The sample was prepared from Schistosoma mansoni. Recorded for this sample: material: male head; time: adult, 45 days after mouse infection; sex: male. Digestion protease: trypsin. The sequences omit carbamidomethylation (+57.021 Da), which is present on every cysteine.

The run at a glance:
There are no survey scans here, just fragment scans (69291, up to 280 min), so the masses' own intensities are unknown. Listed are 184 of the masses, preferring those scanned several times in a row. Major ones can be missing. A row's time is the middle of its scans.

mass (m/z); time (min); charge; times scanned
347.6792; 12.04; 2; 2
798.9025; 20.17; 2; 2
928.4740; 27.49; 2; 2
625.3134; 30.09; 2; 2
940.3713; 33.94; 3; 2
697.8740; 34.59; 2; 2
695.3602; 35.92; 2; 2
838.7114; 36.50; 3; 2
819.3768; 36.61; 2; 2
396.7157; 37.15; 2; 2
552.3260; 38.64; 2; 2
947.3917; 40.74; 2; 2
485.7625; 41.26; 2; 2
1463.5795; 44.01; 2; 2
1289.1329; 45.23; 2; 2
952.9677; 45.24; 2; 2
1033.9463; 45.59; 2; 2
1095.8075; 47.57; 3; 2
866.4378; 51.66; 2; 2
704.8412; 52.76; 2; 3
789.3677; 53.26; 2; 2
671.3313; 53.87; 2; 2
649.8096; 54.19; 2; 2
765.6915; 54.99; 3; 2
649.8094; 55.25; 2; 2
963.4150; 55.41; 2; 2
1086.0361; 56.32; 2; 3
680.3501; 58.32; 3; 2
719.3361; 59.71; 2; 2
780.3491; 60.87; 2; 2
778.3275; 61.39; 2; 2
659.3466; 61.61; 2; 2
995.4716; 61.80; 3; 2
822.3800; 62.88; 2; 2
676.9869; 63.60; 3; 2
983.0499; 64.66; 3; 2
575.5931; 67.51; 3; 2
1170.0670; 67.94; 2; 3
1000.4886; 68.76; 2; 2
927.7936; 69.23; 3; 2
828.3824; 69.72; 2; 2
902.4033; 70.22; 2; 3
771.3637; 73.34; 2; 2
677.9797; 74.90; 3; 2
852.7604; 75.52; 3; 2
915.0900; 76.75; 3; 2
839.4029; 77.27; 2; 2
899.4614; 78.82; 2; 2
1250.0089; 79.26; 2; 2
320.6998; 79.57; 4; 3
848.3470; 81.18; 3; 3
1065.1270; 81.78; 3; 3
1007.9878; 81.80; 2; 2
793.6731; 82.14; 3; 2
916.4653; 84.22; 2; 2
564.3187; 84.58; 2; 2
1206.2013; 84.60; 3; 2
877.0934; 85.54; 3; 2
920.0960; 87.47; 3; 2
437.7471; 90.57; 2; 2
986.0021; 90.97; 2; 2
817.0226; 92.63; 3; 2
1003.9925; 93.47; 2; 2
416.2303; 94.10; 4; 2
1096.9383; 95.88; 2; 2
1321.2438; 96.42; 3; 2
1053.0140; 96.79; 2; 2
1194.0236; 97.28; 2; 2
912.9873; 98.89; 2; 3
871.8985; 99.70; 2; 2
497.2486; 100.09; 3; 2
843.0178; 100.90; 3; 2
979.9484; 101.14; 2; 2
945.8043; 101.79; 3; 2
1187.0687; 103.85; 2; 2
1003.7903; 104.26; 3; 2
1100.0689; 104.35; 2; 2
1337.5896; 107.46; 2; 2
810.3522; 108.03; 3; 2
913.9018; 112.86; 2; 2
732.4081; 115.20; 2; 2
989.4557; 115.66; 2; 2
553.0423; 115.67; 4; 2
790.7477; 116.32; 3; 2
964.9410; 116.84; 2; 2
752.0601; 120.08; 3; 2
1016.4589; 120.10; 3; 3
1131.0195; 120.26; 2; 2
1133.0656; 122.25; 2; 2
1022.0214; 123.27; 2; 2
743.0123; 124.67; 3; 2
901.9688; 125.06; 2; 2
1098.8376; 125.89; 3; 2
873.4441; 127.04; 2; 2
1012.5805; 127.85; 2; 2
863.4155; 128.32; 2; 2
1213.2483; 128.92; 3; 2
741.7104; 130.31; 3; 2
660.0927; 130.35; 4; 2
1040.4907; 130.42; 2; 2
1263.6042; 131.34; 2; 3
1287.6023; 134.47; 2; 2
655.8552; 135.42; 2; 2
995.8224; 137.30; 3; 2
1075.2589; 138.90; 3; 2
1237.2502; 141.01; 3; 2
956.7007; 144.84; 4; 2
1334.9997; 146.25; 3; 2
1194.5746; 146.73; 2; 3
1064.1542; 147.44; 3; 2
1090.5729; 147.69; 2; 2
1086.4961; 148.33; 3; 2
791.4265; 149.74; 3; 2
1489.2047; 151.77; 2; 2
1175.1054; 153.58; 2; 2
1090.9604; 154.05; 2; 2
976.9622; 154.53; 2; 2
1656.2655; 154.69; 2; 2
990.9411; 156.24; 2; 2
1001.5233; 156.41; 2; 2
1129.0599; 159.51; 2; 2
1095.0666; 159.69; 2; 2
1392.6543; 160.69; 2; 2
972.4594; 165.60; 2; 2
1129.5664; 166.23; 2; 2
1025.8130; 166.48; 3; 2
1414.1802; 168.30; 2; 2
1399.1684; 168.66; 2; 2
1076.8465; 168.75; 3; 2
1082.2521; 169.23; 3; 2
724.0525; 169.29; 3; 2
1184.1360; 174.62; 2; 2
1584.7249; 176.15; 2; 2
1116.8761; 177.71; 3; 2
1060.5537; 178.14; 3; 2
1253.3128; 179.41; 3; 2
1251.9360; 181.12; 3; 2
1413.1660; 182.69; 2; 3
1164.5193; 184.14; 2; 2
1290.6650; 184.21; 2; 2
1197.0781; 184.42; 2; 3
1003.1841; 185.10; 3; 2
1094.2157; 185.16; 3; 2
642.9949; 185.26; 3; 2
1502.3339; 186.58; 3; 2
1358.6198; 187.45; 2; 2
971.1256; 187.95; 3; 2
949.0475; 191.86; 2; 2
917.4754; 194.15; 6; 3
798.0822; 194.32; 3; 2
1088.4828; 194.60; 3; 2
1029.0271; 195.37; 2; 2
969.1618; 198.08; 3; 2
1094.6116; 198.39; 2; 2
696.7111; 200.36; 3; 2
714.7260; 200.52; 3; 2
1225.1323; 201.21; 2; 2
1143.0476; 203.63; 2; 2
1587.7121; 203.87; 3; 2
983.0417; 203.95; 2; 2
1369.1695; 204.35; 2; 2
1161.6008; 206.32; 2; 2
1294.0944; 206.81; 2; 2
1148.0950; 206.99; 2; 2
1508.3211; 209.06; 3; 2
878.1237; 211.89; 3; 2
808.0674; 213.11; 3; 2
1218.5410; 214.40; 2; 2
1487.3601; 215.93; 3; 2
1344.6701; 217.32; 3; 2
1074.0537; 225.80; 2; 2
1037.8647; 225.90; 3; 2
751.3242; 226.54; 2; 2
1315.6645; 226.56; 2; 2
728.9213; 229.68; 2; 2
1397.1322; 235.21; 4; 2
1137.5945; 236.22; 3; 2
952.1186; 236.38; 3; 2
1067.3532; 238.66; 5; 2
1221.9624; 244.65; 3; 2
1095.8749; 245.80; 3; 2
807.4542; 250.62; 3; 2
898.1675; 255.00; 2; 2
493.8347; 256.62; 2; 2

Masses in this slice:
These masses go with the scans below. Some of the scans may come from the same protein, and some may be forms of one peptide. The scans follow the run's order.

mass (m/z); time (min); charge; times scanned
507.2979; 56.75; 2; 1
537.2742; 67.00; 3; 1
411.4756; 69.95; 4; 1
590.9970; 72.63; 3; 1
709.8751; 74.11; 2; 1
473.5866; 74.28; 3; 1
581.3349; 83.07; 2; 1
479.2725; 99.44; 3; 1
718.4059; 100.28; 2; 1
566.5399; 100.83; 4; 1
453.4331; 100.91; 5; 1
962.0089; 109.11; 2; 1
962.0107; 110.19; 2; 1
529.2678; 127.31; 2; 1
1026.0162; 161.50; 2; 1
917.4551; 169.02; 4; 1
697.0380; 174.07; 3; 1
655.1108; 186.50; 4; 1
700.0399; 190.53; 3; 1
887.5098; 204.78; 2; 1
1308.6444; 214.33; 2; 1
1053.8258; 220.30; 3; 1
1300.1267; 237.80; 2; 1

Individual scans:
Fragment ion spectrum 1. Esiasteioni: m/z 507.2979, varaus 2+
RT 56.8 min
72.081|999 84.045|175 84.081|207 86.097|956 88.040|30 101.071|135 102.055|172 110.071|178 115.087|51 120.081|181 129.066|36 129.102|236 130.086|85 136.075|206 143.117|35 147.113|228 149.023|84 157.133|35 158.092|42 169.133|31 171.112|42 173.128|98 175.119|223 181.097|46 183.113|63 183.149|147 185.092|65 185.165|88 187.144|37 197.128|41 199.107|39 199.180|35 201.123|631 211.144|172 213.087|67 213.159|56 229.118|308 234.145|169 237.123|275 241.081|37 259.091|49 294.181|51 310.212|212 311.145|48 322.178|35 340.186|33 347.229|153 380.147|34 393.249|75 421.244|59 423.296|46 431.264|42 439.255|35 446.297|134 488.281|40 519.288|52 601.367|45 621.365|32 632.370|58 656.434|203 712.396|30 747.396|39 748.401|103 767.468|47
Ion assignments:
mz,ion
147.113,y1 +K
234.145,y2 +S
347.229,y3 +L
446.297,y4 +V
656.434,y6 +PI
229.118,b2 +VE
129.102,y1-H2O
130.086,y1-NH3
767.468,y7-H2O
201.123,a2
183.149,internal PI-CO
185.165,internal IV-CO
211.144,internal PI
213.159,internal IV
241.081,internal EE-H2O
259.091,internal EE
310.212,internal PIV
322.178,internal EPI-H2O
340.186,internal EPI
423.296,internal PIVL
439.255,internal EPIV
72.081,V immonium
84.045,E-H2O immonium
84.081,K-NH3 immonium
86.097,L/I immonium
102.055,E immonium
Shortlist:
1. VEEPIVLSK (99%)

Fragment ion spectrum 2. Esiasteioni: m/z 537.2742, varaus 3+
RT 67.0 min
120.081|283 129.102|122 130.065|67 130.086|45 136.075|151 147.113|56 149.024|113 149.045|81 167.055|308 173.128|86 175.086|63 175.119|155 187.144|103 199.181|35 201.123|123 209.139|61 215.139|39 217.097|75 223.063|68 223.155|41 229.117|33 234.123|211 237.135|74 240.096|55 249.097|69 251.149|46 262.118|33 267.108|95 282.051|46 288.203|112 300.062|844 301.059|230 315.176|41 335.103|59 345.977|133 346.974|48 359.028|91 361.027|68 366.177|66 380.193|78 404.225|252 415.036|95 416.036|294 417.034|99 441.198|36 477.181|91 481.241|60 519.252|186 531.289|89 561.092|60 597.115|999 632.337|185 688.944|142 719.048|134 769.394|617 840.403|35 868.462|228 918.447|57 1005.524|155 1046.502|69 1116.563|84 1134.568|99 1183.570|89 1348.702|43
Ion assignments:
mz,ion
175.119,y1 +R
404.225,y4 +AAS
519.252,y5 +D
632.337,y6 +I
769.394,y7 +H
868.462,y8 +V
1005.524,y9 +H
1134.568,y10 +E
1348.702,y12 +TI
262.118,b2 +NF
315.176,y3-H2O
1116.563,y10-H2O
234.123,a2
366.177,internal EHV
380.193,internal IEH
481.241,internal TIEH
120.081,F immonium
Shortlist:
1. NFTIEHVHIDAASR (99%)
Apparently also in the isolation window: LPTIHQNCINEIR, 3+, precursor 536.62. Ions: y2 288.203, y4 531.289, y7 918.447, y8 1046.502, y9 1183.570

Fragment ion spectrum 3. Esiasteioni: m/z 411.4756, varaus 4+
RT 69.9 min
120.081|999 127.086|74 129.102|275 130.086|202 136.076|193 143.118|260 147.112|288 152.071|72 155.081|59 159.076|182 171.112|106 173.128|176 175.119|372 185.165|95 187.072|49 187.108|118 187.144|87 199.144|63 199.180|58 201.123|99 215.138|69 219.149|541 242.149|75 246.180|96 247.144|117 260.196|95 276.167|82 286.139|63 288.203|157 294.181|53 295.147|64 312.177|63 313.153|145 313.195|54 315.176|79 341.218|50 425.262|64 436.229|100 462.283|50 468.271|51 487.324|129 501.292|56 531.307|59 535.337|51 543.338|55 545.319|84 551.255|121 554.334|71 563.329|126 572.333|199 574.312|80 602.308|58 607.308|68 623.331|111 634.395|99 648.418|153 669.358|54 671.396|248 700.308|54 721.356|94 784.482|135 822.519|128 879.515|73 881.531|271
Ion assignments:
mz,ion
175.119,y1 +R
312.177,y2 +H
425.262,y3 +L
572.333,y4 +F
671.396,y5 +V
784.482,y6 +I
215.138,a2
120.081,F immonium
Shortlist:
1. LEDHINHIVFLHR (99%)

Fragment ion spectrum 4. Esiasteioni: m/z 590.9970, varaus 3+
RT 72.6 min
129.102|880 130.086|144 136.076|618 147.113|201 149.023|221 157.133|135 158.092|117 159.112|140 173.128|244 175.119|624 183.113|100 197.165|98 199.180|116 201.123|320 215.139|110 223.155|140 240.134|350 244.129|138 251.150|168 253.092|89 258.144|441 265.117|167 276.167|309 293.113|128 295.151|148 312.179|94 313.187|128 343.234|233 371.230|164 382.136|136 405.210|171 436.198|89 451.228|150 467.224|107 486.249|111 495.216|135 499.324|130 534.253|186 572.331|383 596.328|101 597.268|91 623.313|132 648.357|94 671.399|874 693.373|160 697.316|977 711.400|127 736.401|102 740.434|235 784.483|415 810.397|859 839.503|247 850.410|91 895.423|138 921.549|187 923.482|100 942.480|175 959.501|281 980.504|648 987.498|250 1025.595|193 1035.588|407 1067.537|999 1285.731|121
Compared with scan 3, this peptide measures about 128.10 Da heavier. Shared peaks include scan 3's y1, y2, y4, y5 and y6.
Ion assignments:
mz,ion
175.119,y1 +R
312.179,y2 +H
572.331,y4 +FL
671.399,y5 +V
784.483,y6 +I
921.549,y7 +H
1035.588,y8 +N
1285.731,y10 +HI
371.230,b3 +KLE
486.249,b4 +D
623.313,b5 +H
736.401,b6 +I
987.498,b8 +NH
158.092,y1-NH3
295.151,y2-NH3
343.234,a3
959.501,a8
382.136,internal EDH
Shortlist:
1. KLEDHINHIVFLHR (98%)
Apparently also in the isolation window: ISGLIYEETR, 2+, precursor 590.82. Ions: b2 201.123, b3 258.144, y2 276.167, y3 405.210, y4 534.253, y5 697.316, y6 810.397, y7 923.482, y8 980.504, y9 1067.537

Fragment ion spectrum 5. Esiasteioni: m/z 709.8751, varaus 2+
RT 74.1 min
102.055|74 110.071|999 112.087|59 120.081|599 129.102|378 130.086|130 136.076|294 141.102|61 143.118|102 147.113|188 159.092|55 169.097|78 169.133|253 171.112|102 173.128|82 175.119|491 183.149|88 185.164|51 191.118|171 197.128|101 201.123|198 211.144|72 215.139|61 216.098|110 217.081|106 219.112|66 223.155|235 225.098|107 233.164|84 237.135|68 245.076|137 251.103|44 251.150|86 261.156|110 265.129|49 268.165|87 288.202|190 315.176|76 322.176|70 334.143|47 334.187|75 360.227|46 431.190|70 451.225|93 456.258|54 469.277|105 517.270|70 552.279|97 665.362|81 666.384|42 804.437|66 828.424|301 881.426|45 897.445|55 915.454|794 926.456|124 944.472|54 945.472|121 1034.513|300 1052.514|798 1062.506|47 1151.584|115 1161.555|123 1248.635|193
Ion assignments:
mz,ion
175.119,y1 +R
451.225,y3 +FE
552.279,y4 +T
665.362,y5 +L
828.424,y6 +Y
915.454,y7 +S
1052.514,y8 +H
1151.584,y9 +V
1248.635,y10 +P
171.112,b2 +VA
268.165,b3 +P
897.445,y7-H2O
1034.513,y8-H2O
143.118,a2
141.102,internal AP-CO
169.097,internal AP
169.133,internal PV-CO
197.128,internal PV
215.139,internal LT
225.098,internal HS
237.135,internal VH
251.103,internal SY
334.187,internal PVH
102.055,E immonium
110.071,H immonium
112.087,R-NH3 immonium
120.081,F immonium
136.076,Y immonium
Shortlist:
1. VAPVHSYLTFER (99%)

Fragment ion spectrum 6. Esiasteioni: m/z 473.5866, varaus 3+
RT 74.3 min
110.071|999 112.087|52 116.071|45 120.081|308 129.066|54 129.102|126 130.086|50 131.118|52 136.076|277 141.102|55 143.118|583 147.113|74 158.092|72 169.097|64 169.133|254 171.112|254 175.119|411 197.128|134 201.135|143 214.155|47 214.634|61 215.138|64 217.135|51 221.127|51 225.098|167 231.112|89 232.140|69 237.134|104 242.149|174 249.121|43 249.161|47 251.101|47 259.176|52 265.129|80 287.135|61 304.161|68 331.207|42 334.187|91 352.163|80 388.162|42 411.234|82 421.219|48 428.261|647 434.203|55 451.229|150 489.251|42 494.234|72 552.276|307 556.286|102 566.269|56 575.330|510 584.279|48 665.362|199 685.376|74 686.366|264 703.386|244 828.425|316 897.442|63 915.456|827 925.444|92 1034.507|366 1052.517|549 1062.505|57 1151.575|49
The same neutral mass as scan 5, in a different charge state and at about the same time. Recurring here: scan 5's y1, y3, y4, y5, y6, y7, y8 and y9.
Ion assignments:
mz,ion
175.119,y1 +R
304.161,y2 +E
451.229,y3 +F
552.276,y4 +T
665.362,y5 +L
828.425,y6 +Y
915.456,y7 +S
1052.517,y8 +H
1151.575,y9 +V
171.112,b2 +VA
158.092,y1-NH3
287.135,y2-NH3
434.203,y3-NH3
897.442,y7-H2O
1034.507,y8-H2O
143.118,a2
141.102,internal AP-CO
169.097,internal AP
169.133,internal PV-CO
197.128,internal PV
215.138,internal LT
221.127,internal TF-CO
225.098,internal HS
231.112,internal TF-H2O
237.134,internal VH
249.121,internal TF
251.101,internal SY
334.187,internal PVH
388.162,internal HSY
421.219,internal PVHS
584.279,internal PVHSY
110.071,H immonium
112.087,R-NH3 immonium
120.081,F immonium
136.076,Y immonium
Shortlist:
1. VAPVHSYLTFER (99%)

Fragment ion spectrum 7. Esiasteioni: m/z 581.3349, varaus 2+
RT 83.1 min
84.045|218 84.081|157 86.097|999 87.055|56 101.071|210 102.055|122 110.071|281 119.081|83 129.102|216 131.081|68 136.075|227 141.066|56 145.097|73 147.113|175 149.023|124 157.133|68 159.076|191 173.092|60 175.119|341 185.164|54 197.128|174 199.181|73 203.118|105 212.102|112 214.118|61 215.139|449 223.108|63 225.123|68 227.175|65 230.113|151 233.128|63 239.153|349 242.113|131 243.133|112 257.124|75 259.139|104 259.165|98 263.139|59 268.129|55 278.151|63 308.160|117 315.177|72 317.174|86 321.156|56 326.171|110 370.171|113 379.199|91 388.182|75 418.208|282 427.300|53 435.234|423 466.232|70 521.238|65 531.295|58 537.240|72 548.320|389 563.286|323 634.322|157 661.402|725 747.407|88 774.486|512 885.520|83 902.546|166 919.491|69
Ion assignments:
mz,ion
175.119,y1 +R
435.234,y3 +PY
548.320,y4 +L
661.402,y5 +I
774.486,y6 +I
902.546,y7 +Q
159.076,b2 +TG
388.182,b4 +TQ
321.156,y2-NH3
418.208,y3-NH3
531.295,y4-NH3
885.520,y7-NH3
141.066,b2-H2O
242.113,b3-H2O
370.171,b4-H2O
131.081,a2
199.181,internal II-CO
212.102,internal TQ-H2O
227.175,internal II
230.113,internal TQ
84.045,Q-NH3 immonium
86.097,L/I immonium
101.071,Q immonium
136.075,Y immonium
Shortlist:
1. TGTQIILPYR (99%)

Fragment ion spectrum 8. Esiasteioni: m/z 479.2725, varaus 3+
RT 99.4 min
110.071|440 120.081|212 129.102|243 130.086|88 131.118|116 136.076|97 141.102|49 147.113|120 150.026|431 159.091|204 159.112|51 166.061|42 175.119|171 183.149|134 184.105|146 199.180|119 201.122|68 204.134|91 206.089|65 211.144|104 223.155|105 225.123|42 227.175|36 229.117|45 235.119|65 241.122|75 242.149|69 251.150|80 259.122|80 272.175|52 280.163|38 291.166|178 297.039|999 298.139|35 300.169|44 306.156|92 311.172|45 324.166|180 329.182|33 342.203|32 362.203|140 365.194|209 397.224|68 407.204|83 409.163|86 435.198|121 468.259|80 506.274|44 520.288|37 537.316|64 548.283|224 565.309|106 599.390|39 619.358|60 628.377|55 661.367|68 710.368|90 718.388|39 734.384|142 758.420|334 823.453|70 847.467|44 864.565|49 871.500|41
Ion assignments:
mz,ion
147.113,y1 +K
204.134,y2 +G
291.166,y3 +S
362.203,y4 +A
548.283,y5 +W
661.367,y6 +L
758.420,y7 +P
871.500,y8 +I
242.149,b2 +LQ
329.182,b3 +S
565.309,b5 +VH
129.102,y1-H2O
130.086,y1-NH3
225.123,b2-NH3
311.172,b3-H2O
537.316,a5
306.156,internal SVH-H2O
324.166,internal SVH
397.224,internal PLW
468.259,internal PLWA
110.071,H immonium
159.091,W immonium
Shortlist:
1. LQSVHIPLWASGK (99%)

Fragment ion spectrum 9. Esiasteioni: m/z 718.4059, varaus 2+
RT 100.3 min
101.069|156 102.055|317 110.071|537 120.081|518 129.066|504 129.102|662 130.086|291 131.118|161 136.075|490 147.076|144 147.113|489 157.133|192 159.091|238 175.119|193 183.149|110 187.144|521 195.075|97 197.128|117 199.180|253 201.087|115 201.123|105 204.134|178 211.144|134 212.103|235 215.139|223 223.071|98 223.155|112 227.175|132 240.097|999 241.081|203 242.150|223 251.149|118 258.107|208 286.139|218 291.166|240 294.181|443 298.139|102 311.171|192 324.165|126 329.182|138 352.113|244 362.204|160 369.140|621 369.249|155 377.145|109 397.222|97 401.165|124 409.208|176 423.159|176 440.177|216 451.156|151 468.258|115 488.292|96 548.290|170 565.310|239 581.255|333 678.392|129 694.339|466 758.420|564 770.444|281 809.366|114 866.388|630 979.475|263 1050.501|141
The same neutral mass as scan 8, at another charge. Recurring here: that scan's b2, b3, b5, y1, y2, y3, y4 and y7.
Ion assignments:
mz,ion
147.113,y1 +K
204.134,y2 +G
291.166,y3 +S
362.204,y4 +A
758.420,y7 +PLW
242.150,b2 +LQ
329.182,b3 +S
565.310,b5 +VH
678.392,b6 +I
129.102,y1-H2O
130.086,y1-NH3
311.171,b3-H2O
324.165,internal SVH
397.222,internal PLW
468.258,internal PLWA
110.071,H immonium
159.091,W immonium
Shortlist:
1. LQSVHIPLWASGK (99%)
Apparently also in the isolation window: EQEALGDLGDDFK, 2+, precursor 718.83. Ions: b2 258.107, y2 294.181, y3 409.208, y5 581.255, y6 694.339, y7 809.366, y8 866.388, y9 979.475

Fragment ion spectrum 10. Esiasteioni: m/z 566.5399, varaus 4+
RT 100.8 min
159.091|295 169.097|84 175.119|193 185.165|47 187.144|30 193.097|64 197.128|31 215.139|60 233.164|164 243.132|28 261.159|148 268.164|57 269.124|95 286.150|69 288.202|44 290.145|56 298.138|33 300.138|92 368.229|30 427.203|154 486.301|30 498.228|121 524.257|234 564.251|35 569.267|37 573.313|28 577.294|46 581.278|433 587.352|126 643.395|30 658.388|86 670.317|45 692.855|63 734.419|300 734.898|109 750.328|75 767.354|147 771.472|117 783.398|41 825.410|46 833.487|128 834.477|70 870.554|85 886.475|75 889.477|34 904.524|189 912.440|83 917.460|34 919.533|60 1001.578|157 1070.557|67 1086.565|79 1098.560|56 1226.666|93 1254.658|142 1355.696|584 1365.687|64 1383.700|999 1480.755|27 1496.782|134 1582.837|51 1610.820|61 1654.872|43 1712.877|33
Ion assignments:
mz,ion
175.119,y1 +R
290.145,y2 +D
427.203,y3 +H
524.257,y4 +P
581.278,y5 +G
767.354,y6 +W
1480.755,y12
286.150,b2 +ER
498.228,b4 +PD
569.267,b5 +A
670.317,b6 +T
783.398,b7 +I
1086.565,b9 +FR
1254.658,b11 +PA
1383.700,b12 +E
1496.782,b13 +I
564.251,y5-NH3
750.328,y6-NH3
269.124,b2-NH3
1365.687,b12-H2O
1226.666,a11
1355.696,a12
169.097,internal PA
187.144,internal TI-CO
197.128,internal TI-H2O
215.139,internal TI
233.164,internal IF-CO
243.132,internal EI
261.159,internal IF
298.138,internal PAE
159.091,W immonium
Shortlist:
1. ERPDATIFRPAEIWGPHDR (99%)

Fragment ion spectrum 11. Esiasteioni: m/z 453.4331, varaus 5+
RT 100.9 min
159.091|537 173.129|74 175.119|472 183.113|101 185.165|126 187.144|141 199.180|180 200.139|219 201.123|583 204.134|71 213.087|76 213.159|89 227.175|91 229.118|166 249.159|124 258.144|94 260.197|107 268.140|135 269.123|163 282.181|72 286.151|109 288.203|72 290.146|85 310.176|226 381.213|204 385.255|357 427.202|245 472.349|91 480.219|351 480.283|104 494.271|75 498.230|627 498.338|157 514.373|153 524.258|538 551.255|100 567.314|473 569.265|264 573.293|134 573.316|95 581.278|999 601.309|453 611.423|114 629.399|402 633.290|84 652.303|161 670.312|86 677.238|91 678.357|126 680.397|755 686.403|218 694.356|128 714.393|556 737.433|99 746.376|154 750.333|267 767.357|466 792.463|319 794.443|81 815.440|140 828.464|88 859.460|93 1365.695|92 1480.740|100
Same neutral mass as scan 10, at another charge and at about the same time. The peaks in common include that scan's b6, y1, y2, y3, y4, y5, y6 and y12.
Ion assignments:
mz,ion
175.119,y1 +R
290.146,y2 +D
427.202,y3 +H
524.258,y4 +P
581.278,y5 +G
767.357,y6 +W
1480.740,y12
286.151,b2 +ER
498.230,b4 +PD
569.265,b5 +A
670.312,b6 +T
750.333,y6-NH3
268.140,b2-H2O
269.123,b2-NH3
480.219,b4-H2O
551.255,b5-H2O
652.303,b6-H2O
1365.695,b12-H2O
213.087,internal PD
159.091,W immonium
Shortlist:
1. ERPDATIFRPAEIWGPHDR (99%)

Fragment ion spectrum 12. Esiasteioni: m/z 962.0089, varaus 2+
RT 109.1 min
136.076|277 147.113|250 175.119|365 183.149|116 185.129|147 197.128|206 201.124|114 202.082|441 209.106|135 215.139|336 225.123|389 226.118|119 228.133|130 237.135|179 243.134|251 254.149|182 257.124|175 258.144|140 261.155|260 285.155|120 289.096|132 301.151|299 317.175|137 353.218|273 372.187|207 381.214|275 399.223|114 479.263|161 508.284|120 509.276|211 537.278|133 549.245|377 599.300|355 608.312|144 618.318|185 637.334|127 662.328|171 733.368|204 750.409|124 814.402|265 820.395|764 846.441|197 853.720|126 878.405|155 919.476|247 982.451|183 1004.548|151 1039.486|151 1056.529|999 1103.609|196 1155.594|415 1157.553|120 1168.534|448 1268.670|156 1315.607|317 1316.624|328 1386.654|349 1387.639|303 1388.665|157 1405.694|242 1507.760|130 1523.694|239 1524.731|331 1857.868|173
Ion assignments:
mz,ion
147.113,y1 +K
261.155,y2 +N
549.245,y4 +CQ
662.328,y5 +L
733.368,y6 +A
820.395,y7 +S
919.476,y8 +V
1056.529,y9 +H
1155.594,y10 +V
1268.670,y11 +L
243.134,b2 +EL
399.223,b4 +GV
1004.548,b9
1103.609,b10 +V
372.187,y3-NH3
1039.486,y9-NH3
1507.760,y13-NH3
225.123,b2-H2O
381.214,b4-H2O
509.276,b5-H2O
637.334,b6-H2O
750.409,b7-H2O
215.139,a2
185.129,internal AL
228.133,internal VQ
237.135,internal VH
257.124,internal QQ
258.144,internal VSA
285.155,internal GVQ
289.096,internal CQ
Shortlist:
1. ELGVQQLVHVSALCQNK (99%)

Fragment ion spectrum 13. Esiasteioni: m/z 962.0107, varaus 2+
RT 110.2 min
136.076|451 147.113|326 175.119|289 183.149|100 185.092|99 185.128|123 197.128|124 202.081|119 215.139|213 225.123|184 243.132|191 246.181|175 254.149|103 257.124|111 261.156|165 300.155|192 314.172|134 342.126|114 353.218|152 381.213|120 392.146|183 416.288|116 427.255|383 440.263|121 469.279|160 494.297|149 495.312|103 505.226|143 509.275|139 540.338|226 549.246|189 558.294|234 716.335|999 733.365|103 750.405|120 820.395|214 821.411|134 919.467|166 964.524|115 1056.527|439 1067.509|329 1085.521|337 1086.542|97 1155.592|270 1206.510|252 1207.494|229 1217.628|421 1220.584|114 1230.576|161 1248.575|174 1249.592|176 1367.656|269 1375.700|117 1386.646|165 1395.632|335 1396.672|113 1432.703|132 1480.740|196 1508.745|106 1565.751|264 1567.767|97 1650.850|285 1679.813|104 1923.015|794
Same precursor as scan 12. Shared peaks include that scan's y1, y2, y4, y6, y7, y8, y9 and y10.
Ion assignments:
mz,ion
147.113,y1 +K
261.156,y2 +N
549.246,y4 +CQ
733.365,y6 +AL
820.395,y7 +S
919.467,y8 +V
1056.527,y9 +H
1155.592,y10 +V
243.132,b2 +EL
300.155,b3 +G
716.335,y6-NH3
225.123,b2-H2O
381.213,b4-H2O
509.275,b5-H2O
750.405,b7-H2O
215.139,a2
1923.015,parent
469.279,internal VQQL
Shortlist:
1. ELGVQQLVHVSALCQNK (99%)

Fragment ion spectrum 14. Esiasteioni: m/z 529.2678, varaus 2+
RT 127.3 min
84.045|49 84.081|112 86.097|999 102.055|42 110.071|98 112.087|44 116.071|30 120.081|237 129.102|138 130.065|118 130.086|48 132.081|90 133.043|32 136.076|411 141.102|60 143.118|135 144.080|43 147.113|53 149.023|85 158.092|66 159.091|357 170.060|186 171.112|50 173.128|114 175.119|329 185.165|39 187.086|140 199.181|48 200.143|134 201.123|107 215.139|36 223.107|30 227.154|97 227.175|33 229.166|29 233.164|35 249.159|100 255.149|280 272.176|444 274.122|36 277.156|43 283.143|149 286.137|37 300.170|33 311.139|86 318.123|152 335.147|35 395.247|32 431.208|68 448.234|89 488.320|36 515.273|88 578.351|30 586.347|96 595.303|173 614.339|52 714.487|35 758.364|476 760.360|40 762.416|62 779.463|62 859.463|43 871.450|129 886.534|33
Ion assignments:
mz,ion
175.119,y1 +R
335.147,y2 +C
448.234,y3 +L
595.303,y4 +F
758.364,y5 +Y
871.450,y6 +I
300.170,b2 +WI
158.092,y1-NH3
318.123,y2-NH3
431.208,y3-NH3
272.176,a2
249.159,internal IY-CO
274.122,internal LC
277.156,internal IY
283.143,internal YF-CO
311.139,internal YF
86.097,L/I immonium
112.087,R-NH3 immonium
120.081,F immonium
133.043,C(cam) immonium
136.076,Y immonium
159.091,W immonium
Shortlist:
1. WIYFLCR (99%)

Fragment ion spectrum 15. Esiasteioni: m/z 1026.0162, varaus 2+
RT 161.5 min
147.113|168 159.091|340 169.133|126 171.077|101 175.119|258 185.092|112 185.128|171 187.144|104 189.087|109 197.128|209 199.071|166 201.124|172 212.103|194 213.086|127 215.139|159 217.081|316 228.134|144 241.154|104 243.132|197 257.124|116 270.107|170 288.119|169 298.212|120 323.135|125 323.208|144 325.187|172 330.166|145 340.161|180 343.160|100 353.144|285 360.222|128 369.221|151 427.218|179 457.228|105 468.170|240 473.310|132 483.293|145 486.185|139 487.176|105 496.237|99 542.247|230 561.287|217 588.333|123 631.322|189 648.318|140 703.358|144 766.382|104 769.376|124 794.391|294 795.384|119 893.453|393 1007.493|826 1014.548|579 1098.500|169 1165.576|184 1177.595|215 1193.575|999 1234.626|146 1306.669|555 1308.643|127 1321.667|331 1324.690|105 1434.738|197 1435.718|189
Ion assignments:
mz,ion
147.113,y1 +K
360.222,y3 +NV
473.310,y4 +L
588.333,y5 +D
703.358,y6 +D
1014.548,y9 +PTL
1177.595,y10 +Y
1234.626,y11 +G
1321.667,y12 +S
1434.738,y13 +L
217.081,b2 +ES
288.119,b3 +A
199.071,b2-H2O
270.107,b3-H2O
486.185,b5-H2O
189.087,a2
330.166,internal TDI
343.160,internal DLN
427.218,internal PTLD
457.228,internal LDDL
542.247,internal PTLDD
Shortlist:
1. ESATDILSGYPTLDDLNVK (99%)

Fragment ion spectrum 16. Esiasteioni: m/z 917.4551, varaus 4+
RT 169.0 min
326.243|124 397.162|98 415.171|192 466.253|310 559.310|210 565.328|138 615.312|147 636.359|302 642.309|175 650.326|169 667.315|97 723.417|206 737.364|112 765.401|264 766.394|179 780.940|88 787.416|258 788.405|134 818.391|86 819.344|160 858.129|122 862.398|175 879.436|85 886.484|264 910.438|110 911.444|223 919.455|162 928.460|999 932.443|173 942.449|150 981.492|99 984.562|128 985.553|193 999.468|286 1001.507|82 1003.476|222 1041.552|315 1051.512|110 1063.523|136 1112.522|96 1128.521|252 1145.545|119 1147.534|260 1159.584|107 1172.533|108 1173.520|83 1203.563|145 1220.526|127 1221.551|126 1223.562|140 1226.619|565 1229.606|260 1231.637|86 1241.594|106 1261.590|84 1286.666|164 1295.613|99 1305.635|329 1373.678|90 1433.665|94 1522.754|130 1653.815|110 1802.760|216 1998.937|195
Ion assignments:
mz,ion
466.253,y4
565.328,y5 +V
636.359,y6 +A
765.401,y7 +E
928.460,y8 +Y
1041.552,y9 +I
1226.619,y11 +GQ
910.438,y8-H2O
911.444,y8-NH3
819.344,b7-NH3
932.443,b8-NH3
1003.476,b9-NH3
1220.526,b11-NH3
667.315,b12-NH3 2+
942.449,b17-NH3 2+
999.468,b18-NH3 2+
1112.522,b20-NH3 2+
397.162,internal CVH
Shortlist:
1. QPVCVHDLACGIVNSLHNPESLGQIYEAVGPHR (60%)

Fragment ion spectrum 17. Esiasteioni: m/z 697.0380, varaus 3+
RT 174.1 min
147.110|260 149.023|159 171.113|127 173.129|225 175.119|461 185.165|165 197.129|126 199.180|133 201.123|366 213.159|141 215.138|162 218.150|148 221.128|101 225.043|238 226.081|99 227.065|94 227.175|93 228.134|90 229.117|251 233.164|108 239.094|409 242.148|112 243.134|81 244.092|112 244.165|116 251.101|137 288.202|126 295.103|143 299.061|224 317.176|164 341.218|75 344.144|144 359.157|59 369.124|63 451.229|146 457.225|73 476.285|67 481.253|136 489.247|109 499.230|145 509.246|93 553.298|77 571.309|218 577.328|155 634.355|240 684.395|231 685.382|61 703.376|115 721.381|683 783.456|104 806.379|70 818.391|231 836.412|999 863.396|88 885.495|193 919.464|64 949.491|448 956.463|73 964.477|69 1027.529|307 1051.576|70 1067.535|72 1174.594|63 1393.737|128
Ion assignments:
mz,ion
175.119,y1 +R
476.285,y4 +TLS
577.328,y5 +T
634.355,y6 +G
721.381,y7 +S
836.412,y8 +D
949.491,y9 +L
703.376,y13 2+
359.157,b3 +DKD
571.309,b5 +VL
684.395,b6 +I
783.456,b7 +V
1027.529,b9 +ED
818.391,y8-H2O
553.298,b5-H2O
344.144,internal VED
Shortlist:
1. DKDVLIVEDLLDSGTTLSR (99%)

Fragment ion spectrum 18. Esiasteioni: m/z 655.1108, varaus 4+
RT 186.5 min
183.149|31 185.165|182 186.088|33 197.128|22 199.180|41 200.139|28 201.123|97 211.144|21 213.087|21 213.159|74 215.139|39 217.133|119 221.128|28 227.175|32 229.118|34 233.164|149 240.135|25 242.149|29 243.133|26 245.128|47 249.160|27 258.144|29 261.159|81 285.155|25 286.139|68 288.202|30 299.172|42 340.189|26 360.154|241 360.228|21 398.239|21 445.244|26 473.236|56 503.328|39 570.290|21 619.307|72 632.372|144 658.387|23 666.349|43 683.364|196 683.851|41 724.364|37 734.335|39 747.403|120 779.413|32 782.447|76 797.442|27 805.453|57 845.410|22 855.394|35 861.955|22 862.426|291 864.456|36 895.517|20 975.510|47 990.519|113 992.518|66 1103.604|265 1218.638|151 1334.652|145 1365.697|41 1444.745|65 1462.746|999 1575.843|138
Ion assignments:
mz,ion
503.328,y4
632.372,y5 +E
747.403,y6 +D
862.426,y7 +D
990.519,y8 +K
1103.604,y9 +L
1218.638,y10 +D
1365.697,y11 +F
1462.746,y12 +P
1575.843,y13 +L
861.955,y14 2+ +F
213.159,b2 +VI
683.364,b7
782.447,b8 +V
895.517,b9 +L
200.139,y3-NH3 2+
845.410,y7-NH3
1444.745,y12-H2O
779.413,y13-H2O 2+
666.349,b7-NH3
185.165,a2
183.149,internal LP-CO
186.088,internal GQ
201.123,internal SL
211.144,internal LP
217.133,internal PF-CO
229.118,internal DL
233.164,internal LF-CO
245.128,internal PF
261.159,internal LF
285.155,internal GQV
286.139,internal IGD
299.172,internal LGQ
360.154,internal PFD
360.228,internal VLF
398.239,internal LGQV
473.236,internal LPFD
Shortlist:
1. VIGDLGQVLFLPFDLKDDESLRK (99%)

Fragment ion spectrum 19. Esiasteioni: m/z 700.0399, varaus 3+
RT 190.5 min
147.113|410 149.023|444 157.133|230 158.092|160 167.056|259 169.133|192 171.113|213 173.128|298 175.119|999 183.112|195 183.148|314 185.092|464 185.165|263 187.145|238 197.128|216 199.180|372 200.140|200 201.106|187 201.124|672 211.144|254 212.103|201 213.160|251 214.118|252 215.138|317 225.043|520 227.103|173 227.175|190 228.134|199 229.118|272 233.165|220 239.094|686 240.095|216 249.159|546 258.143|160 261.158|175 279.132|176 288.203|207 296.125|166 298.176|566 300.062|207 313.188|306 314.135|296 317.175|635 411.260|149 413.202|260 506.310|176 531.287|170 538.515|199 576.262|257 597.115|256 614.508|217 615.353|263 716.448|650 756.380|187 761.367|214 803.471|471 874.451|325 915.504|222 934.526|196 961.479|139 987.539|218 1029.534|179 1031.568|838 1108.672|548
Ion assignments:
mz,ion
175.119,y1 +R
506.310,y4 +FLA
716.448,y6 +PL
803.471,y7 +S
934.526,y8 +M
1031.568,y9 +P
158.092,y1-NH3
249.159,a2
296.125,internal PSE-H2O
298.176,internal LPS
314.135,internal PSE
413.202,internal PSEV
Shortlist:
1. YLPSEVYITPMSPLFLAR with an M+1 precursor (90%)

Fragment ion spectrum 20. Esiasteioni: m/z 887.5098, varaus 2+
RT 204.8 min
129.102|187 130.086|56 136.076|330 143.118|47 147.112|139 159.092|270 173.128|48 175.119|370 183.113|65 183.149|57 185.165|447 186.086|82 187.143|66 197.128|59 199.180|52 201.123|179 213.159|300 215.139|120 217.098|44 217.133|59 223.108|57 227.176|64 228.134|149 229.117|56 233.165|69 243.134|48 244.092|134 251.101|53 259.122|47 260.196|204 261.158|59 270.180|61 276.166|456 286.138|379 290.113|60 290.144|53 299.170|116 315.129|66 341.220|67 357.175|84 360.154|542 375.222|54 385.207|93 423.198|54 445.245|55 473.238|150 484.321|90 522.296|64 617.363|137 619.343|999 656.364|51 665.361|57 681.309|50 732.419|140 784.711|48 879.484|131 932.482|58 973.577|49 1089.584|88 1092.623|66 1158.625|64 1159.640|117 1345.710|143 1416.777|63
Compared with scan 18, this peptide measures about 843.41 Da lighter. Recurring here: that scan's b2. Moved by the same mass: that scan's y8 to 147.112 (y1 here), y9 to 260.196 (y2 here), y10 to 375.222 (y3 here), y12 to 619.343 (y5 here), y13 to 732.419 (y6 here).
Ion assignments:
mz,ion
147.112,y1 +K
260.196,y2 +L
375.222,y3 +D
619.343,y5 +PF
732.419,y6 +L
213.159,b2 +VI
270.180,b3 +G
385.207,b4 +D
129.102,y1-H2O
130.086,y1-NH3
665.361,b7-H2O
185.165,a2
286.138,internal IGD
299.170,internal LGQ
360.154,internal PFD
473.238,internal LPFD
Shortlist:
1. VIGDLGQVLFLPFDLK (99%)

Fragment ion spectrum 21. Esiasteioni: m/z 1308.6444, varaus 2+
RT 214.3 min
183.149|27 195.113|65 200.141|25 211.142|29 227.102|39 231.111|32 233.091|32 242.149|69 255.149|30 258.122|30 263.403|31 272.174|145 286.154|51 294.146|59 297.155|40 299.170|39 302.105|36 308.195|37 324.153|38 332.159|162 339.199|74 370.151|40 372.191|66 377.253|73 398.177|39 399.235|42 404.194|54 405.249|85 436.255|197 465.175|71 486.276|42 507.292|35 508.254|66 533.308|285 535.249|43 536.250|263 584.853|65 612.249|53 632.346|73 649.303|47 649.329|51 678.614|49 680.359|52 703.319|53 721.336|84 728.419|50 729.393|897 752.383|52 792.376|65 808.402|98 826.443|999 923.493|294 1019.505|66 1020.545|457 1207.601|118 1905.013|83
Ion assignments:
mz,ion
294.146,y2 +FQ
632.346,y5 +PIQ
729.393,y6 +P
826.443,y7 +P
923.493,y8 +P
1020.545,y9 +P
242.149,b2 +QL
404.194,y3-H2O
372.191,b3-NH3
535.249,b4-NH3
721.336,b5-NH3
1019.505,b8-H2O
183.149,internal PI-CO
195.113,internal PP
211.142,internal PI
227.102,internal PE
308.195,internal PPI
324.153,internal PEP
339.199,internal PIQ
405.249,internal PPPI
436.255,internal PPIQ
465.175,internal YWD
533.308,internal PPPIQ
Shortlist:
1. QLFYWDALGEFPEPPPPPIQFQ (90%)

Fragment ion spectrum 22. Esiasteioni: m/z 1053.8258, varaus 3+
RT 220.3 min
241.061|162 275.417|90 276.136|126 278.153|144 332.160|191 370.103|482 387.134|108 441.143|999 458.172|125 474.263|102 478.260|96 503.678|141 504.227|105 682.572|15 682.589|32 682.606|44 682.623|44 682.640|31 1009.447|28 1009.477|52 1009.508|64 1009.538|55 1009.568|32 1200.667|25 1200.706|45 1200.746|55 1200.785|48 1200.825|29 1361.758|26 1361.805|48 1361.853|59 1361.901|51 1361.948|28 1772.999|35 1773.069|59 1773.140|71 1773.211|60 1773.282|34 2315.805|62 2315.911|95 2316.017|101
Ion assignments: none
Shortlist: no reliable match

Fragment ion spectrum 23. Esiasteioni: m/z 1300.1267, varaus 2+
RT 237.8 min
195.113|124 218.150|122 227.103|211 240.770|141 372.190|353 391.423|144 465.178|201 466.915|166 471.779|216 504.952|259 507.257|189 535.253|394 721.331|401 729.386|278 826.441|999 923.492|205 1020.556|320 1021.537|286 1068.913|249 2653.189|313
Against scan 21, the neutral mass is about 17.04 Da lighter. Shared peaks include that scan's y6, y7, y8 and y9.
Ion assignments:
mz,ion
729.386,y6
826.441,y7 +P
923.492,y8 +P
1020.556,y9 +P
372.190,b3 +[-17.0265]-QLF
535.253,b4 +Y
721.331,b5 +W
507.257,a4
195.113,internal PP
227.103,internal PE
465.178,internal YWD
Shortlist:
1. [-17.0265]-QLFYWDALGEFPEPPPPPIQFQ (90%)

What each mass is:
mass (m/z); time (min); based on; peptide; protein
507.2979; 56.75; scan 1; VEEPIVLSK; NADH dehydrogenase [ubiquinone] 1 alpha subcomplex subunit 9, mitochondrial (A0A3Q0KK25)
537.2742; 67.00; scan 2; NFTIEHVHIDAASR; NADH dehydrogenase [ubiquinone] 1 alpha subcomplex subunit 9, mitochondrial (A0A3Q0KK25)
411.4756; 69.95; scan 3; LEDHINHIVFLHR; NADH dehydrogenase [ubiquinone] 1 alpha subcomplex subunit 9, mitochondrial (A0A3Q0KK25)
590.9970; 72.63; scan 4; KLEDHINHIVFLHR; NADH dehydrogenase [ubiquinone] 1 alpha subcomplex subunit 9, mitochondrial (A0A3Q0KK25)
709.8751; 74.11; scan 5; VAPVHSYLTFER; NADH dehydrogenase [ubiquinone] 1 alpha subcomplex subunit 9, mitochondrial (A0A3Q0KK25)
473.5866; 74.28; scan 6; VAPVHSYLTFER; NADH dehydrogenase [ubiquinone] 1 alpha subcomplex subunit 9, mitochondrial (A0A3Q0KK25)
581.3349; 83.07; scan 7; TGTQIILPYR; NADH dehydrogenase [ubiquinone] 1 alpha subcomplex subunit 9, mitochondrial (A0A3Q0KK25)
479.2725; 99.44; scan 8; LQSVHIPLWASGK; NADH dehydrogenase [ubiquinone] 1 alpha subcomplex subunit 9, mitochondrial (A0A3Q0KK25)
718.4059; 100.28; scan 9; LQSVHIPLWASGK; NADH dehydrogenase [ubiquinone] 1 alpha subcomplex subunit 9, mitochondrial (A0A3Q0KK25)
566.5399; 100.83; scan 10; ERPDATIFRPAEIWGPHDR; NADH dehydrogenase [ubiquinone] 1 alpha subcomplex subunit 9, mitochondrial (A0A3Q0KK25)
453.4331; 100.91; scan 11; ERPDATIFRPAEIWGPHDR; NADH dehydrogenase [ubiquinone] 1 alpha subcomplex subunit 9, mitochondrial (A0A3Q0KK25)
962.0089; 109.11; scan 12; ELGVQQLVHVSALCQNK; NADH dehydrogenase [ubiquinone] 1 alpha subcomplex subunit 9, mitochondrial (A0A3Q0KK25)
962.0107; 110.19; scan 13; ELGVQQLVHVSALCQNK; NADH dehydrogenase [ubiquinone] 1 alpha subcomplex subunit 9, mitochondrial (A0A3Q0KK25)
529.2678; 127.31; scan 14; WIYFLCR; NADH dehydrogenase [ubiquinone] 1 alpha subcomplex subunit 9, mitochondrial (A0A3Q0KK25)
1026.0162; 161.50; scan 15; ESATDILSGYPTLDDLNVK; NADH dehydrogenase [ubiquinone] 1 alpha subcomplex subunit 9, mitochondrial (A0A3Q0KK25)
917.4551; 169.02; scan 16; QPVCVHDLACGIVNSLHNPESLGQIYEAVGPHR (uncertain); NADH dehydrogenase [ubiquinone] 1 alpha subcomplex subunit 9, mitochondrial (A0A3Q0KK25), if the peptide is right
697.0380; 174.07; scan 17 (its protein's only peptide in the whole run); DKDVLIVEDLLDSGTTLSR; Hypoxanthine-guanine phosphoribosyltransferase,putative (G4LWQ1) (rests on one peptide)
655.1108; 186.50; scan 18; VIGDLGQVLFLPFDLKDDESLRK; NADH dehydrogenase [ubiquinone] 1 alpha subcomplex subunit 9, mitochondrial (A0A3Q0KK25)
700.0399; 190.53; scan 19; YLPSEVYITPMSPLFLAR with an M+1 precursor; NADH dehydrogenase [ubiquinone] 1 alpha subcomplex subunit 9, mitochondrial (A0A3Q0KK25)
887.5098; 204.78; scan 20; VIGDLGQVLFLPFDLK; NADH dehydrogenase [ubiquinone] 1 alpha subcomplex subunit 9, mitochondrial (A0A3Q0KK25)
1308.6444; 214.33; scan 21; QLFYWDALGEFPEPPPPPIQFQ; NADH dehydrogenase [ubiquinone] 1 alpha subcomplex subunit 9, mitochondrial (A0A3Q0KK25)
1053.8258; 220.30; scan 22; unlabelled; -
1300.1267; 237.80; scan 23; [-17.0265]-QLFYWDALGEFPEPPPPPIQFQ; NADH dehydrogenase [ubiquinone] 1 alpha subcomplex subunit 9, mitochondrial (A0A3Q0KK25)

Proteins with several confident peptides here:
- Scans 1, 2, 3, 4, 5, 6, 7, 8, 9, 10, 11, 12, 13, 14, 15, 18, 19, 20, 21 and 23: 15 peptides of NADH dehydrogenase [ubiquinone] 1 alpha subcomplex subunit 9, mitochondrial (A0A3Q0KK25). These scans cover residues 31-39, 75-84, 95-117, 137-150, 157-173, 199-217, 232-244, 290-314, 321-332, 336-354, 357-370 and 372-393 of its 393 residues. Scan 16 may belong here too.